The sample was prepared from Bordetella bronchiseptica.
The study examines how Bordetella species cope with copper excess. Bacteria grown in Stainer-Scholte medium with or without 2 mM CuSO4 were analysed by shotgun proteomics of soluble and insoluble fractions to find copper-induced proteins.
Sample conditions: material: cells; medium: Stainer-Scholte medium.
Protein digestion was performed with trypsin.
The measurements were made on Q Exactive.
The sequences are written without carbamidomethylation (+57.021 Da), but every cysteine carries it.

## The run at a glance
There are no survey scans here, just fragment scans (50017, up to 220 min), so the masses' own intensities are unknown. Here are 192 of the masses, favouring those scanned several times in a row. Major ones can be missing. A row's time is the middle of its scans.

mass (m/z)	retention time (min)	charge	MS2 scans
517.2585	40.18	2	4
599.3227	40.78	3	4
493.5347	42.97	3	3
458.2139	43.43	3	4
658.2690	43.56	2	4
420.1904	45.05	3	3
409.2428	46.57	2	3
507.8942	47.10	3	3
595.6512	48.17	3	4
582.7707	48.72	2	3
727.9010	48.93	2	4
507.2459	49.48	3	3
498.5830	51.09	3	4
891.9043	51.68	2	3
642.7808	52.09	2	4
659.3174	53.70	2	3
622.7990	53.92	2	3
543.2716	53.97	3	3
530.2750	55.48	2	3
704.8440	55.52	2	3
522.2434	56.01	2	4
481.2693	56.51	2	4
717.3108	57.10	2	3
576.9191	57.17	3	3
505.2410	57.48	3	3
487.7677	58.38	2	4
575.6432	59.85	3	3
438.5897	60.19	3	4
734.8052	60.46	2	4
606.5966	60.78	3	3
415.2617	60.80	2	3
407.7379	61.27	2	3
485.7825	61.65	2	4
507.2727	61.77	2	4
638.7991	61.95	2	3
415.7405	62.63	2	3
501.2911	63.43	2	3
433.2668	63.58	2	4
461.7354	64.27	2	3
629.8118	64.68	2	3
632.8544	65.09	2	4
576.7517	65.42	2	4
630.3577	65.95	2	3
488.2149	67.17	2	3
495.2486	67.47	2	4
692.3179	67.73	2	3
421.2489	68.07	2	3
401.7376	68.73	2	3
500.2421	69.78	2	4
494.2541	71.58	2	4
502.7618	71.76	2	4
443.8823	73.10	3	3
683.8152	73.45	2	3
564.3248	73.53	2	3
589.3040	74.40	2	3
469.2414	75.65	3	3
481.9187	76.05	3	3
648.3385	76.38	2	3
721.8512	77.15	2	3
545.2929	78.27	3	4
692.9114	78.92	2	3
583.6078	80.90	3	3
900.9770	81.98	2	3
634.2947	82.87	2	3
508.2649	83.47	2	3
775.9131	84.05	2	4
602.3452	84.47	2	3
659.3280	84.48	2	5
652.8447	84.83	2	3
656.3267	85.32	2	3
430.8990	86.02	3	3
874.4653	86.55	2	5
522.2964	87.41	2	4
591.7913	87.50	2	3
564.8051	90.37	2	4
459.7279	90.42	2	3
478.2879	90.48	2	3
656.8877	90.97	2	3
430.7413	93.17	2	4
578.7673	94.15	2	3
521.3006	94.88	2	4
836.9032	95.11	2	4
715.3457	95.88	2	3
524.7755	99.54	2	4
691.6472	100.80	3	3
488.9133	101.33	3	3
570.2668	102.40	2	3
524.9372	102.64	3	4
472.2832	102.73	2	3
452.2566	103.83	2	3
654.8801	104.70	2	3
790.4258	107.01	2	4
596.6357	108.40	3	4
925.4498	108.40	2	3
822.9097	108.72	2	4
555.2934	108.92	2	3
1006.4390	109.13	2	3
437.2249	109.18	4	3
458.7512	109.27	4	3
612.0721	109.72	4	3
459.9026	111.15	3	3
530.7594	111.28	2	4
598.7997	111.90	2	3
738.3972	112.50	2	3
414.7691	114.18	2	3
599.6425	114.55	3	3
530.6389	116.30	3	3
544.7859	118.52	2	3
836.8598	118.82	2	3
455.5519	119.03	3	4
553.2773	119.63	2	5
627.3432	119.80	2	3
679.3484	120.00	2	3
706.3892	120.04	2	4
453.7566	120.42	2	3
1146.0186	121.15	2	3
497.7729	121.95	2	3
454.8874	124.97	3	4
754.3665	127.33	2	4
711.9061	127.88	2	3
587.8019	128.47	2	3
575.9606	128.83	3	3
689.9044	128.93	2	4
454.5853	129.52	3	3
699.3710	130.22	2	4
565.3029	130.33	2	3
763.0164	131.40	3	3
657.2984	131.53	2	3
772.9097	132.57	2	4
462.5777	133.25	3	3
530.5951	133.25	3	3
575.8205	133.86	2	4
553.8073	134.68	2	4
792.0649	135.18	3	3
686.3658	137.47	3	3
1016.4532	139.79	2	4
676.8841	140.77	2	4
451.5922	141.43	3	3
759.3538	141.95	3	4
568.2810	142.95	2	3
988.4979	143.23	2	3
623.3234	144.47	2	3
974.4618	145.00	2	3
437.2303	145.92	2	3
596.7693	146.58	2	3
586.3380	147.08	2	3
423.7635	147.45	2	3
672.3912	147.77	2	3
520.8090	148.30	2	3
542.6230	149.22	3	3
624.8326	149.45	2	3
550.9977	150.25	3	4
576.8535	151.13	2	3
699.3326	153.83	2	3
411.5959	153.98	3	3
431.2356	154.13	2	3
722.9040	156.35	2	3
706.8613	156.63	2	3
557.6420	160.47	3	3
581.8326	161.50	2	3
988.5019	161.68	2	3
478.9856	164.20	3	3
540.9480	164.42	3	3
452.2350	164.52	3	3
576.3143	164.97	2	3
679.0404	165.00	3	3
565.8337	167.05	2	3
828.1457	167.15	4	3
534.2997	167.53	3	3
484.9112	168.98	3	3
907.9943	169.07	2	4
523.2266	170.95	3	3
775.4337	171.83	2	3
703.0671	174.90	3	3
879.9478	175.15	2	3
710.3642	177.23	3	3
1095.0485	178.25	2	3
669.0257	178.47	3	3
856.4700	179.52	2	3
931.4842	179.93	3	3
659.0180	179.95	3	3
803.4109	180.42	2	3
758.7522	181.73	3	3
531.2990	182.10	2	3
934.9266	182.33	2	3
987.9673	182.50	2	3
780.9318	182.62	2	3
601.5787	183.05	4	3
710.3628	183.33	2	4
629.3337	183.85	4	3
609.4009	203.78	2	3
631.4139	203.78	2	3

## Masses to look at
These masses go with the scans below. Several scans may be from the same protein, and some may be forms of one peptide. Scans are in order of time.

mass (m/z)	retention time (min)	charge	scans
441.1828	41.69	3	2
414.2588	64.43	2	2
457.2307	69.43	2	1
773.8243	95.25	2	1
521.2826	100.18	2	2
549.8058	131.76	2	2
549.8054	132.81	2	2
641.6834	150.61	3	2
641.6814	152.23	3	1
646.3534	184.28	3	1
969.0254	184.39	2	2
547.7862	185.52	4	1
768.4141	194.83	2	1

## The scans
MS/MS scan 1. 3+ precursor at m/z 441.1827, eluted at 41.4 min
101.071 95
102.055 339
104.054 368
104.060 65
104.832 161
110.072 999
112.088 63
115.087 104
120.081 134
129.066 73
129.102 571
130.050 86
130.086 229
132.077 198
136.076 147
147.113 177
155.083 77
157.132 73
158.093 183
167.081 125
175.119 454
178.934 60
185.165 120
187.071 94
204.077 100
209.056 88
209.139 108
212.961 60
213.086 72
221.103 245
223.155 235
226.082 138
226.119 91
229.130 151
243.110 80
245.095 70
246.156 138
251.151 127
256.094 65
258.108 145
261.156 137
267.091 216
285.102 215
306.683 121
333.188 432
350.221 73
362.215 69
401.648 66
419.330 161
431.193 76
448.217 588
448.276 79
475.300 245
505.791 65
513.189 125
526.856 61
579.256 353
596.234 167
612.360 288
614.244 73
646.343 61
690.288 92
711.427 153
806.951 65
Proposed peptide: M(+15.99)HPMTEMDSAR [0.98]
Peaks accounted for:
* 102.055 = immonium E
* 104.054 = immonium M
* 110.072 = immonium H
* 112.088 = immonium R-NH3
* 158.093 = y(1)-NH3
* 175.119 = y(1)
* 221.103 = b(2)-CH4SO
* 229.130 = y(2)-NH3
* 246.156 = y(2)
* 267.091 = b(2)-H2O
* 285.102 = b(2)
* 333.188 = y(3)
* 431.193 = y(4)-NH3
* 448.217 = y(4)
* 579.256 = y(5)
* 596.234 = b(5)-H2O
* 614.244 = b(5)
* 690.288 = y(6)-H2O

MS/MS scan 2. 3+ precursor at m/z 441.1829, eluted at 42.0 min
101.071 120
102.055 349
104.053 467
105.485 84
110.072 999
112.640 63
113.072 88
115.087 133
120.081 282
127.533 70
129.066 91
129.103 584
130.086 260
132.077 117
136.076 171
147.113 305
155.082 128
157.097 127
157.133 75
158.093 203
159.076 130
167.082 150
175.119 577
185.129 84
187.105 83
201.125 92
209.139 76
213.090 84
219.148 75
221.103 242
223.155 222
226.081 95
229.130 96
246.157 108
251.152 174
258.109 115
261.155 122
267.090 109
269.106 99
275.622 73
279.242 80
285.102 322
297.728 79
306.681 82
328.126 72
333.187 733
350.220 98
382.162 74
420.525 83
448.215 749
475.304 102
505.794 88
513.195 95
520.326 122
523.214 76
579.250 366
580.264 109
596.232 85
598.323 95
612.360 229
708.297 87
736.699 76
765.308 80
Same precursor as scan 1. The peaks in common include that scan's b(2), y(1), y(2), y(3), y(4) and y(5).
Proposed peptide: M(+15.99)HPMTEMDSAR [0.90] or MHPM(+15.99)TEMDSAR [0.10]
Peaks accounted for (first sequence):
* 102.055 = immonium E
* 104.053 = immonium M
* 110.072 = immonium H
* 158.093 = y(1)-NH3
* 159.076 = SA internal
* 175.119 = y(1)
* 221.103 = b(2)-CH4SO
* 229.130 = y(2)-NH3
* 246.157 = y(2)
* 267.090 = b(2)-H2O
* 285.102 = b(2)
* 333.187 = y(3)
* 448.215 = y(4)
* 513.195 = b(4)
* 579.250 = y(5)
* 596.232 = b(5)-H2O
* 708.297 = y(6)

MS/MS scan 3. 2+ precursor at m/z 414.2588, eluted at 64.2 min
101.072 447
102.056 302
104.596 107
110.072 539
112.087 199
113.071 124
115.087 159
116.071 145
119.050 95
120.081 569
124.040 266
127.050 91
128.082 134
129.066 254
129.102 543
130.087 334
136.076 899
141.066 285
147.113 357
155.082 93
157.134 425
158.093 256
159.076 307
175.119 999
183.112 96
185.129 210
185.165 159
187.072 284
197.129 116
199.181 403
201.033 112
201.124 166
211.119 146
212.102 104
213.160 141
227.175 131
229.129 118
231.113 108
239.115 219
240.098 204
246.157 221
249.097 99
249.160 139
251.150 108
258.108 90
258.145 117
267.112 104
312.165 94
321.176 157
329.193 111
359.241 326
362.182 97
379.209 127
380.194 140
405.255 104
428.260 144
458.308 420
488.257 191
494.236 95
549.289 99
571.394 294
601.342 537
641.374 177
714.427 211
Proposed peptide: ILLQNAR [0.85] or QQIVIAR [0.10]
Peaks accounted for (first sequence):
* 101.072 = immonium Q
* 112.087 = immonium R-NH3
* 158.093 = y(1)-NH3
* 175.119 = y(1)
* 199.181 = a(2)
* 227.175 = b(2)
* 229.129 = y(2)-NH3
* 246.157 = y(2)
* 405.255 = precursor-H2O++
* 488.257 = y(4)
* 601.342 = y(5)
* 714.427 = y(6)

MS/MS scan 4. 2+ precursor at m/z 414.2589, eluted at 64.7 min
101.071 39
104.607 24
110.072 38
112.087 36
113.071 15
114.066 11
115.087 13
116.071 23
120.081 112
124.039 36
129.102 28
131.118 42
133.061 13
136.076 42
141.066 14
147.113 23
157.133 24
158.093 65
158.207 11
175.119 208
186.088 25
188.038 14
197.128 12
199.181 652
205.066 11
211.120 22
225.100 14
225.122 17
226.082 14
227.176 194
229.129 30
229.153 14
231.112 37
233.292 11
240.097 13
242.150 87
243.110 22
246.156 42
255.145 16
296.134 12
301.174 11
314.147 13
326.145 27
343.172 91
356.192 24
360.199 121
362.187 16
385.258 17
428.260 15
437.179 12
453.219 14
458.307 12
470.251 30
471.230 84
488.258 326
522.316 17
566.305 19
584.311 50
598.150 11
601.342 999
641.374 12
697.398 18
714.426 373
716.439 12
The same precursor as scan 3. Shared peaks include scan 3's b(2), y(1), y(2), y(4), y(5) and y(6).
Proposed peptide: ILLQNAR [0.99]
Peaks accounted for:
* 101.071 = immonium Q
* 112.087 = immonium R-NH3
* 158.093 = y(1)-NH3
* 175.119 = y(1)
* 186.088 = NA internal
* 199.181 = a(2)
* 227.176 = b(2)
* 229.129 = y(2)-NH3
* 242.150 = LQ internal
* 243.110 = QN internal
* 246.156 = y(2)
* 301.174 = y(5)++
* 314.147 = QNA internal
* 343.172 = y(3)-NH3
* 356.192 = LQN internal
* 360.199 = y(3)
* 470.251 = y(4)-H2O
* 471.230 = y(4)-NH3
* 488.258 = y(4)
* 584.311 = y(5)-NH3
* 601.342 = y(5)
* 697.398 = y(6)-NH3
* 714.426 = y(6)

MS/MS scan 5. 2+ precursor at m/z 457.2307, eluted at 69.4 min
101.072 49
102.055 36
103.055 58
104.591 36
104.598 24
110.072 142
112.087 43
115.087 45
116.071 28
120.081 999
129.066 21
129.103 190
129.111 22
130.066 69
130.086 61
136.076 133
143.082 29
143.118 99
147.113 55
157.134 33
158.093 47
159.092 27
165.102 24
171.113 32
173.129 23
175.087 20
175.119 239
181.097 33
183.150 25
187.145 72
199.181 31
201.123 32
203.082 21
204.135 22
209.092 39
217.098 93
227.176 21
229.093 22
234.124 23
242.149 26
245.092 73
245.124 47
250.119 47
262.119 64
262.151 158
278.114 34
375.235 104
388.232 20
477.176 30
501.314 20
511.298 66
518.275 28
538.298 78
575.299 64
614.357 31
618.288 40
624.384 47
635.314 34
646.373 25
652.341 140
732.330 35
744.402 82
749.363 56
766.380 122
Proposed peptide: FNNYISR [0.99]
Peaks accounted for:
* 112.087 = immonium R-NH3
* 120.081 = immonium F
* 136.076 = immonium Y
* 158.093 = y(1)-NH3
* 173.129 = IS-CO internal
* 175.119 = y(1)
* 201.123 = IS internal
* 229.093 = NN internal
* 234.124 = a(2)
* 245.092 = b(2)-NH3
* 245.124 = y(2)-NH3
* 250.119 = NY-CO internal
* 262.119 = b(2)
* 262.151 = y(2)
* 278.114 = NY internal
* 375.235 = y(3)
* 538.298 = y(4)
* 635.314 = y(5)-NH3
* 652.341 = y(5)
* 749.363 = y(6)-NH3
* 766.380 = y(6)

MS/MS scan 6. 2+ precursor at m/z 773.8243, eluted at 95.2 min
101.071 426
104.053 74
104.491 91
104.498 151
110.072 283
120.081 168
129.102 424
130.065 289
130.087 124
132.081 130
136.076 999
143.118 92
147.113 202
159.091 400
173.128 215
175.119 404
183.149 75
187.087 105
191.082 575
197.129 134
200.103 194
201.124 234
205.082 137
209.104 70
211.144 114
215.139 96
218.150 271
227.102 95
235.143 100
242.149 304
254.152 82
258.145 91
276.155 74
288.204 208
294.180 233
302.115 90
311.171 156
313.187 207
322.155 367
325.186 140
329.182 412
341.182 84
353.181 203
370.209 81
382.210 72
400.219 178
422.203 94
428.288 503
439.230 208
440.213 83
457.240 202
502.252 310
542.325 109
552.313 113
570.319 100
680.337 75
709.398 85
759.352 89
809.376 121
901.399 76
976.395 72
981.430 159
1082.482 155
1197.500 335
Proposed peptide: YWDTGDEDRDFK [0.99]
Peaks accounted for:
* 120.081 = immonium F
* 129.102 = y(1)-H2O
* 130.087 = y(1)-NH3
* 136.076 = immonium Y
* 147.113 = y(1)
* 159.091 = immonium W
* 294.180 = y(2)
* 322.155 = a(2)
* 680.337 = y(5)
* 809.376 = y(6)
* 981.430 = y(8)
* 1082.482 = y(9)
* 1197.500 = y(10)

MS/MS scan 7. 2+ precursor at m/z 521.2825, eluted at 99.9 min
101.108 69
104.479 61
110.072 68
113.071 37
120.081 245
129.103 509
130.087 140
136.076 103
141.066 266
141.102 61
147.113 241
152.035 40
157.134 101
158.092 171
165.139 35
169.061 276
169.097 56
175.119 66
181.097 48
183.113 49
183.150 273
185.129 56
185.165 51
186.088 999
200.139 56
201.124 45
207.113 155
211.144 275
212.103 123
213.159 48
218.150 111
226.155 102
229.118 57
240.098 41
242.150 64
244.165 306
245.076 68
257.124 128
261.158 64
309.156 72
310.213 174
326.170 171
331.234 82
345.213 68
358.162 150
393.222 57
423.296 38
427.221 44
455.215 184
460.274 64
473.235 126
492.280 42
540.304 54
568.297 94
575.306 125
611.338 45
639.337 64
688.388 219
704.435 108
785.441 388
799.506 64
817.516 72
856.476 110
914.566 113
Proposed peptide: ANAPLDELAK [0.99]
Peaks accounted for:
* 101.108 = immonium K
* 129.103 = y(1)-H2O
* 130.087 = y(1)-NH3
* 147.113 = y(1)
* 158.092 = a(2)
* 169.061 = b(2)-NH3
* 186.088 = b(2)
* 200.139 = y(2)-H2O
* 201.124 = y(2)-NH3
* 218.150 = y(2)
* 240.098 = b(3)-NH3
* 257.124 = b(3)
* 326.170 = PLD internal
* 331.234 = y(3)
* 358.162 = LDE internal
* 393.222 = y(7)++
* 455.215 = PLDE internal
* 460.274 = y(4)
* 568.297 = PLDEL internal
* 575.306 = y(5)
* 639.337 = PLDELA internal
* 688.388 = y(6)
* 785.441 = y(7)
* 856.476 = y(8)
Likely co-fragmented peptide: KPLVIFTPK [z=2] - b(2) 226.155, y(2) 244.165, y(3) 345.213, y(4) 492.280, y(6) 704.435, b(7) 799.506, y(7) 817.516, y(8) 914.566

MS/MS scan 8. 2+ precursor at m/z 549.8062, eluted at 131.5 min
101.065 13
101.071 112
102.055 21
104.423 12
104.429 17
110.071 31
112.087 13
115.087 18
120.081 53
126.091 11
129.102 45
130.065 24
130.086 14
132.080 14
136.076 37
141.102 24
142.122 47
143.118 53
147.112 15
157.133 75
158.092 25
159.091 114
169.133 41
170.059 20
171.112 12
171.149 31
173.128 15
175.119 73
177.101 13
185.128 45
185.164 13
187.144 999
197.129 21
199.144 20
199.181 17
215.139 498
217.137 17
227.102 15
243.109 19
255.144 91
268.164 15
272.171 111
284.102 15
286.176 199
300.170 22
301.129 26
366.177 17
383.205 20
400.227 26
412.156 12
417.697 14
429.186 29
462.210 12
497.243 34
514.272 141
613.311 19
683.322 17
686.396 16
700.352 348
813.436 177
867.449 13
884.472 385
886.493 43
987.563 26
Proposed peptide: TLALWNQPR [0.99]
Peaks accounted for:
* 101.071 = immonium Q
* 112.087 = immonium R-NH3
* 157.133 = LA-CO internal
* 158.092 = y(1)-NH3
* 159.091 = immonium W
* 175.119 = y(1)
* 185.128 = LA internal
* 187.144 = a(2)
* 197.129 = b(2)-H2O
* 215.139 = b(2)
* 243.109 = NQ internal
* 255.144 = y(2)-NH3
* 268.164 = b(3)-H2O
* 272.171 = y(2)
* 286.176 = b(3)
* 300.170 = LW internal
* 301.129 = WN internal
* 383.205 = y(3)-NH3
* 400.227 = y(3)
* 429.186 = WNQ internal
* 497.243 = y(4)-NH3
* 514.272 = y(4)
* 683.322 = y(5)-NH3
* 700.352 = y(5)
* 813.436 = y(6)
* 867.449 = y(7)-NH3
* 884.472 = y(7)

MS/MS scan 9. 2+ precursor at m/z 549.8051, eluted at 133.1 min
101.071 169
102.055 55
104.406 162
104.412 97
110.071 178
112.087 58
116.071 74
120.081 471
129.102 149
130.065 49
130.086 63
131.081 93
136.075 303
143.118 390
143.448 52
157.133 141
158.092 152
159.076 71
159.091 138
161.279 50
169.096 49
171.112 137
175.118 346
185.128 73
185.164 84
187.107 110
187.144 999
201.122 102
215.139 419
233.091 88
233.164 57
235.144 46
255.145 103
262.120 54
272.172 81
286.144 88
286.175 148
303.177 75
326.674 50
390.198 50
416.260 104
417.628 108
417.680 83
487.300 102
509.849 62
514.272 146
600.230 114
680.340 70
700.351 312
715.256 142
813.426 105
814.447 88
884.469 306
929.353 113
The same precursor as scan 8, but 2 min later. The peaks in common include scan 8's b(2), b(3), y(1), y(2), y(4), y(5) and y(7).
Proposed peptide: TLALWNQPR [0.99]
Peaks accounted for:
* 101.071 = immonium Q
* 112.087 = immonium R-NH3
* 157.133 = LA-CO internal
* 158.092 = y(1)-NH3
* 159.091 = immonium W
* 175.118 = y(1)
* 185.128 = LA internal
* 187.144 = a(2)
* 215.139 = b(2)
* 255.145 = y(2)-NH3
* 272.172 = y(2)
* 286.175 = b(3)
* 514.272 = y(4)
* 700.351 = y(5)
* 884.469 = y(7)

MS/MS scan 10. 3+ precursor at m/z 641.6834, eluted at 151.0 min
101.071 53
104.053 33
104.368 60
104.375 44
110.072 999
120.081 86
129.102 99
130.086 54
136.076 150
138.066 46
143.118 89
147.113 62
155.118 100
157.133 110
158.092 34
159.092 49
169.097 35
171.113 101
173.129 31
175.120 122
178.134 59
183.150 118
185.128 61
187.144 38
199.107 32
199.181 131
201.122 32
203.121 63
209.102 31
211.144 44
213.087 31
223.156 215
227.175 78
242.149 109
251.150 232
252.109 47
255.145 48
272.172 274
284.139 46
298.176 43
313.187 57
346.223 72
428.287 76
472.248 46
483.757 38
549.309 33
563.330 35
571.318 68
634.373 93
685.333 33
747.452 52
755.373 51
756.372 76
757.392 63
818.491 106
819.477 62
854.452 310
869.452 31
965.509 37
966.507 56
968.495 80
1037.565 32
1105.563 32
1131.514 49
Proposed peptide: HLLQAAIAHNPWVAEPR [0.99]
Peaks accounted for:
* 101.071 = immonium Q
* 110.072 = immonium H
* 143.118 = VA-CO internal
* 157.133 = AI-CO internal
* 158.092 = y(1)-NH3
* 159.092 = immonium W
* 171.113 = VA internal
* 175.120 = y(1)
* 185.128 = AI internal
* 199.181 = LL-CO internal
* 209.102 = AH internal
* 223.156 = a(2)
* 227.175 = LL internal
* 242.149 = LQ internal
* 251.150 = b(2)
* 252.109 = HN internal
* 255.145 = y(2)-NH3
* 272.172 = y(2)
* 284.139 = PW internal
* 313.187 = LQA internal
* 346.223 = b(3)-H2O
* 472.248 = y(4)
* 563.330 = b(5)
* 571.318 = y(5)
* 634.373 = b(6)
* 747.452 = b(7)
* 757.392 = y(6)
* 818.491 = b(8)
* 854.452 = y(7)
* 968.495 = y(8)
* 1105.563 = y(9)

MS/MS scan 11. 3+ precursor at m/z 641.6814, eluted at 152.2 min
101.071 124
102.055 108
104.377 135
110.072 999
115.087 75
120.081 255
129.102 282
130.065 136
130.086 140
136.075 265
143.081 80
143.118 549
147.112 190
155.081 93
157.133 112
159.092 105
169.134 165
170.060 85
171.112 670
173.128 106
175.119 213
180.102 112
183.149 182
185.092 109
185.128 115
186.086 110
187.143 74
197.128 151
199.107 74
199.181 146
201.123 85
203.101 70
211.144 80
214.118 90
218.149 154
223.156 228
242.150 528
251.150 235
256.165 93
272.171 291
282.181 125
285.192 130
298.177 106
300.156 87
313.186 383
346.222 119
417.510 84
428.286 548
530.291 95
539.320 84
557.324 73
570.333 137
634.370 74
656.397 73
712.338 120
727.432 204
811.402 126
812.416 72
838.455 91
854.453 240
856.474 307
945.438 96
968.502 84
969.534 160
The same precursor as scan 10. Shared peaks include that scan's b(2), b(6), y(1), y(2), y(7) and y(8).
Proposed peptide: HLLQAAIAHNPWVAEPR [0.90]
Peaks accounted for:
* 101.071 = immonium Q
* 102.055 = immonium E
* 110.072 = immonium H
* 159.092 = immonium W
* 175.119 = y(1)
* 223.156 = a(2)
* 251.150 = b(2)
* 256.165 = AAI internal
* 272.171 = y(2)
* 300.156 = VAE internal
* 346.222 = b(3)-H2O
* 634.370 = b(6)
* 854.453 = y(7)
* 968.502 = y(8)
Likely co-fragmented peptide: AVAAIEAVEPLAK [z=2] - y(1) 147.112, b(2) 171.112, y(2) 218.149, b(3) 242.150, b(4) 313.186, y(4) 428.286, y(6) 656.397, y(7) 727.432, y(8) 856.474

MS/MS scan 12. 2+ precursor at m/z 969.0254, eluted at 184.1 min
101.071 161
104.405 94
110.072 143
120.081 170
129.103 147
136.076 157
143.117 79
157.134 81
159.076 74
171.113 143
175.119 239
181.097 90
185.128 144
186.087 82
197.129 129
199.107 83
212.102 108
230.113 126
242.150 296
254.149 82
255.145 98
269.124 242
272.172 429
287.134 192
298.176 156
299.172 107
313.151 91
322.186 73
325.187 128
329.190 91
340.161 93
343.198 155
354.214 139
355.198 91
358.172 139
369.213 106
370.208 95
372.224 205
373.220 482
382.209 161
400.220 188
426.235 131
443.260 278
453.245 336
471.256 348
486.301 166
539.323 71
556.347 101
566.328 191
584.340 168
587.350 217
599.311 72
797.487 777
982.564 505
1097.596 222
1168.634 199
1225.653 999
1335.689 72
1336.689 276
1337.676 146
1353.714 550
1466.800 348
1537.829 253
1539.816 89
Proposed peptide: GATGLALQGADGQPLTLTPR [0.99]
Peaks accounted for:
* 101.071 = a(2)
* 143.117 = GL-CO internal
* 157.134 = LA-CO internal
* 159.076 = TG internal
* 171.113 = GL internal
* 175.119 = y(1)
* 181.097 = TP-H2O internal
* 185.128 = LA internal
* 186.087 = QG internal
* 199.107 = TP internal
* 212.102 = b(3)-H2O
* 230.113 = b(3)
* 242.150 = LQ internal
* 255.145 = y(2)-NH3
* 269.124 = b(4)-H2O
* 272.172 = y(2)
* 287.134 = b(4)
* 299.172 = LQG internal
* 343.198 = ATGL internal
* 370.208 = ALQG internal
* 372.224 = a(5)
* 373.220 = y(3)
* 382.209 = b(5)-H2O
* 400.220 = b(5)
* 443.260 = a(6)
* 453.245 = b(6)-H2O
* 471.256 = b(6)
* 486.301 = y(4)
* 556.347 = a(7)
* 566.328 = b(7)-H2O
* 584.340 = b(7)
* 587.350 = y(5)
* 797.487 = y(7)
* 982.564 = y(9)
* 1097.596 = y(10)
* 1168.634 = y(11)
* 1225.653 = y(12)
* 1335.689 = y(13)-H2O
* 1336.689 = y(13)-NH3
* 1353.714 = y(13)
* 1466.800 = y(14)
* 1537.829 = y(15)

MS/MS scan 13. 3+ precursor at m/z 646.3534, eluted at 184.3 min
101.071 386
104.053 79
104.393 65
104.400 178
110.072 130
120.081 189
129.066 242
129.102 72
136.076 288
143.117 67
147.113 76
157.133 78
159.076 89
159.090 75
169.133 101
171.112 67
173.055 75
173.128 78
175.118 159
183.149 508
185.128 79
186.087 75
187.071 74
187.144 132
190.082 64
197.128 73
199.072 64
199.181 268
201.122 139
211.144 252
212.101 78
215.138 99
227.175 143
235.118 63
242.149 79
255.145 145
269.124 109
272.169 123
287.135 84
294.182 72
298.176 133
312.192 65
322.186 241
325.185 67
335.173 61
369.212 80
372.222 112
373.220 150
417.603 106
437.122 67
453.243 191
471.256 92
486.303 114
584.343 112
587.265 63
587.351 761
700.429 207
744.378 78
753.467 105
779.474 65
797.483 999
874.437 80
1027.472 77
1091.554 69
The same neutral mass as scan 12, in a different charge state and at about the same time. The peaks in common include scan 12's b(6), b(7), y(1), y(2), y(3), y(4), y(5) and y(7).
Proposed peptide: GATGLALQGADGQPLTLTPR [0.99]
Peaks accounted for:
* 101.071 = a(2)
* 129.066 = b(2)
* 143.117 = GL-CO internal
* 157.133 = LA-CO internal
* 159.076 = TG internal
* 171.112 = GL internal
* 173.055 = DG internal
* 175.118 = y(1)
* 183.149 = PL-CO internal
* 185.128 = LA internal
* 186.087 = QG internal
* 187.071 = AD internal
* 187.144 = LT-CO internal
* 197.128 = LT-H2O internal
* 211.144 = PL internal
* 212.101 = b(3)-H2O
* 215.138 = LT internal
* 242.149 = LQ internal
* 255.145 = y(2)-NH3
* 269.124 = b(4)-H2O
* 272.169 = y(2)
* 287.135 = b(4)
* 294.182 = y(5)++
* 312.192 = PLT internal
* 373.220 = y(3)
* 453.243 = b(6)-H2O
* 471.256 = b(6)
* 486.303 = y(4)
* 584.343 = b(7)
* 587.351 = y(5)
* 700.429 = y(6)
* 779.474 = y(7)-H2O
* 797.483 = y(7)

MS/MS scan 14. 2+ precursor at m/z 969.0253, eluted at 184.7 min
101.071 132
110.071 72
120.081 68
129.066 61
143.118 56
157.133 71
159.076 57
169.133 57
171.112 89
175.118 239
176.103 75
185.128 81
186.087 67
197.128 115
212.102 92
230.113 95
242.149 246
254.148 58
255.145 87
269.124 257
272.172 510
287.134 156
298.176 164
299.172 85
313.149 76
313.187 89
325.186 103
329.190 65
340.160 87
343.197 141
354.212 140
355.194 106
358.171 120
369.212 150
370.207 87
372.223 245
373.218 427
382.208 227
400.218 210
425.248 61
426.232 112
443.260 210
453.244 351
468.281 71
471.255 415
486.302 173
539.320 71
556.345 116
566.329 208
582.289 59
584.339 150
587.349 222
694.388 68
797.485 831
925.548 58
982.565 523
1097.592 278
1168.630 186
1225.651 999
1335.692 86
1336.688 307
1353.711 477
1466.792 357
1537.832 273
Same precursor as scan 12. Recurring here: that scan's y(7), y(9), y(10), y(11), y(12), y(13), y(14) and y(15).
Proposed peptide: GATGLALQGADGQPLTLTPR [0.99]
Peaks accounted for:
* 101.071 = a(2)
* 129.066 = b(2)
* 143.118 = GL-CO internal
* 157.133 = LA-CO internal
* 159.076 = TG internal
* 171.112 = GL internal
* 175.118 = y(1)
* 185.128 = LA internal
* 186.087 = QG internal
* 212.102 = b(3)-H2O
* 230.113 = b(3)
* 242.149 = LQ internal
* 255.145 = y(2)-NH3
* 269.124 = b(4)-H2O
* 272.172 = y(2)
* 287.134 = b(4)
* 299.172 = LQG internal
* 313.187 = ALQ internal
* 343.197 = ATGL internal
* 370.207 = ALQG internal
* 372.223 = a(5)
* 373.218 = y(3)
* 382.208 = b(5)-H2O
* 400.218 = b(5)
* 443.260 = a(6)
* 453.244 = b(6)-H2O
* 471.255 = b(6)
* 486.302 = y(4)
* 556.345 = a(7)
* 566.329 = b(7)-H2O
* 584.339 = b(7)
* 587.349 = y(5)
* 694.388 = b(8)-H2O
* 797.485 = y(7)
* 925.548 = y(8)
* 982.565 = y(9)
* 1097.592 = y(10)
* 1168.630 = y(11)
* 1225.651 = y(12)
* 1335.692 = y(13)-H2O
* 1336.688 = y(13)-NH3
* 1353.711 = y(13)
* 1466.792 = y(14)
* 1537.832 = y(15)

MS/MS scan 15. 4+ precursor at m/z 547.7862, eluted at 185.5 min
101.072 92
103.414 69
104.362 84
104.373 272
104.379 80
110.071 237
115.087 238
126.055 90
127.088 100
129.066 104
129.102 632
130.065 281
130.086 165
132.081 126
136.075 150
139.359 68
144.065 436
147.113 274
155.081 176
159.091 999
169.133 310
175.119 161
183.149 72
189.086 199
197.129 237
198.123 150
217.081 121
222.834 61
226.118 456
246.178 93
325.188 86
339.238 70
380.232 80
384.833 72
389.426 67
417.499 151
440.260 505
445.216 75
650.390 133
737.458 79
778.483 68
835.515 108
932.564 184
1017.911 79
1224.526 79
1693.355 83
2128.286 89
Proposed peptide: DTSTHWAASLWPGPLKPPAR [0.90]
Peaks accounted for:
* 110.071 = immonium H
* 159.091 = immonium W
* 175.119 = y(1)
* 189.086 = a(2)
* 217.081 = b(2)
* 339.238 = PLK internal
* 440.260 = y(4)
* 778.483 = y(7)
* 835.515 = y(8)
* 932.564 = y(9)

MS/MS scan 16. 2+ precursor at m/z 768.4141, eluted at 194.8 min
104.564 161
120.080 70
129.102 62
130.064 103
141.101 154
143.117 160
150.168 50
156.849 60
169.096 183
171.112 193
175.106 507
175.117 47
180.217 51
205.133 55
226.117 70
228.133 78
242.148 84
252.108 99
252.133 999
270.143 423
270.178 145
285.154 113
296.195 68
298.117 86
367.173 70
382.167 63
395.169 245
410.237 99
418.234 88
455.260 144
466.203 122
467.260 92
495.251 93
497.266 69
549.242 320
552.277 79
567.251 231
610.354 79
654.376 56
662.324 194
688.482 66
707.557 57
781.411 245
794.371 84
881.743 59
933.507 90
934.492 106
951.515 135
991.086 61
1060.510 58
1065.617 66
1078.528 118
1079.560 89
Proposed peptide: (-17.03)-QWPATLGGLNGLGLVG [0.90]
Peaks accounted for:
* 175.106 = y(2)
* 228.133 = LGG internal
* 252.133 = PAT-H2O internal
* 270.143 = PAT internal
* 270.178 = y(3)-H2O
* 285.154 = GLN internal
* 298.117 = b(2)
* 367.173 = a(3)
* 395.169 = b(3)
* 466.203 = b(4)
* 497.266 = PATLGG internal
* 549.242 = b(5)-H2O
* 567.251 = b(5)
* 662.324 = b(6)-H2O
* 794.371 = b(8)
* 1060.510 = b(11)-H2O
* 1078.528 = b(11)

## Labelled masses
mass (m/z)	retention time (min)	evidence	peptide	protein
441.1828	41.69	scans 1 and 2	M(+15.99)HPMTEMDSAR	N-acetyltransferase YedL (A0ABR4RLJ6)
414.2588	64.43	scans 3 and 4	ILLQNAR	N-acetyltransferase YedL (A0ABR4RLJ6)
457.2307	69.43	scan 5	FNNYISR	N-acetyltransferase YedL (A0ABR4RBC1)
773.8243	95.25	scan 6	YWDTGDEDRDFK	N-acetyltransferase YedL (A0ABR4RBC1)
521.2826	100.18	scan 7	ANAPLDELAK	N-acetyltransferase YedL (A0ABR4RBC1)
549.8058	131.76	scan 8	TLALWNQPR	N-acetyltransferase YedL (A0ABR4RLJ6)
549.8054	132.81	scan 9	TLALWNQPR	N-acetyltransferase YedL (A0ABR4RLJ6)
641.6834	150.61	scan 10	HLLQAAIAHNPWVAEPR	N-acetyltransferase YedL (A0ABR4RLJ6)
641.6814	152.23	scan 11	HLLQAAIAHNPWVAEPR	N-acetyltransferase YedL (A0ABR4RLJ6)
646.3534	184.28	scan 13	GATGLALQGADGQPLTLTPR	N-acetyltransferase YedL (A0ABR4RLJ6)
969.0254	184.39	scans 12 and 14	GATGLALQGADGQPLTLTPR	N-acetyltransferase YedL (A0ABR4RLJ6)
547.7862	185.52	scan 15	DTSTHWAASLWPGPLKPPAR	N-acetyltransferase YedL (A0ABR4RLJ6)
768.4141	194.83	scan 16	(-17.03)-QWPATLGGLNGLGLVG	N-acetyltransferase YedL (A0ABR4RLJ6)

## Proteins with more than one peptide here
- Scans 1, 2, 3, 4, 8, 9, 10, 11, 12, 13, 14, 15 and 16: 7 peptides of N-acetyltransferase YedL (L490_0141, A0ABR4RLJ6). These scans cover residues 58-66, 131-150, 185-204, 257-284, 333-339 and 342-357 of its 357 residues.
- Scans 5, 6 and 7: 3 peptides of N-acetyltransferase YedL (L490_2837, A0ABR4RBC1). These scans cover residues 127-145 and 164-173 of its 259 residues.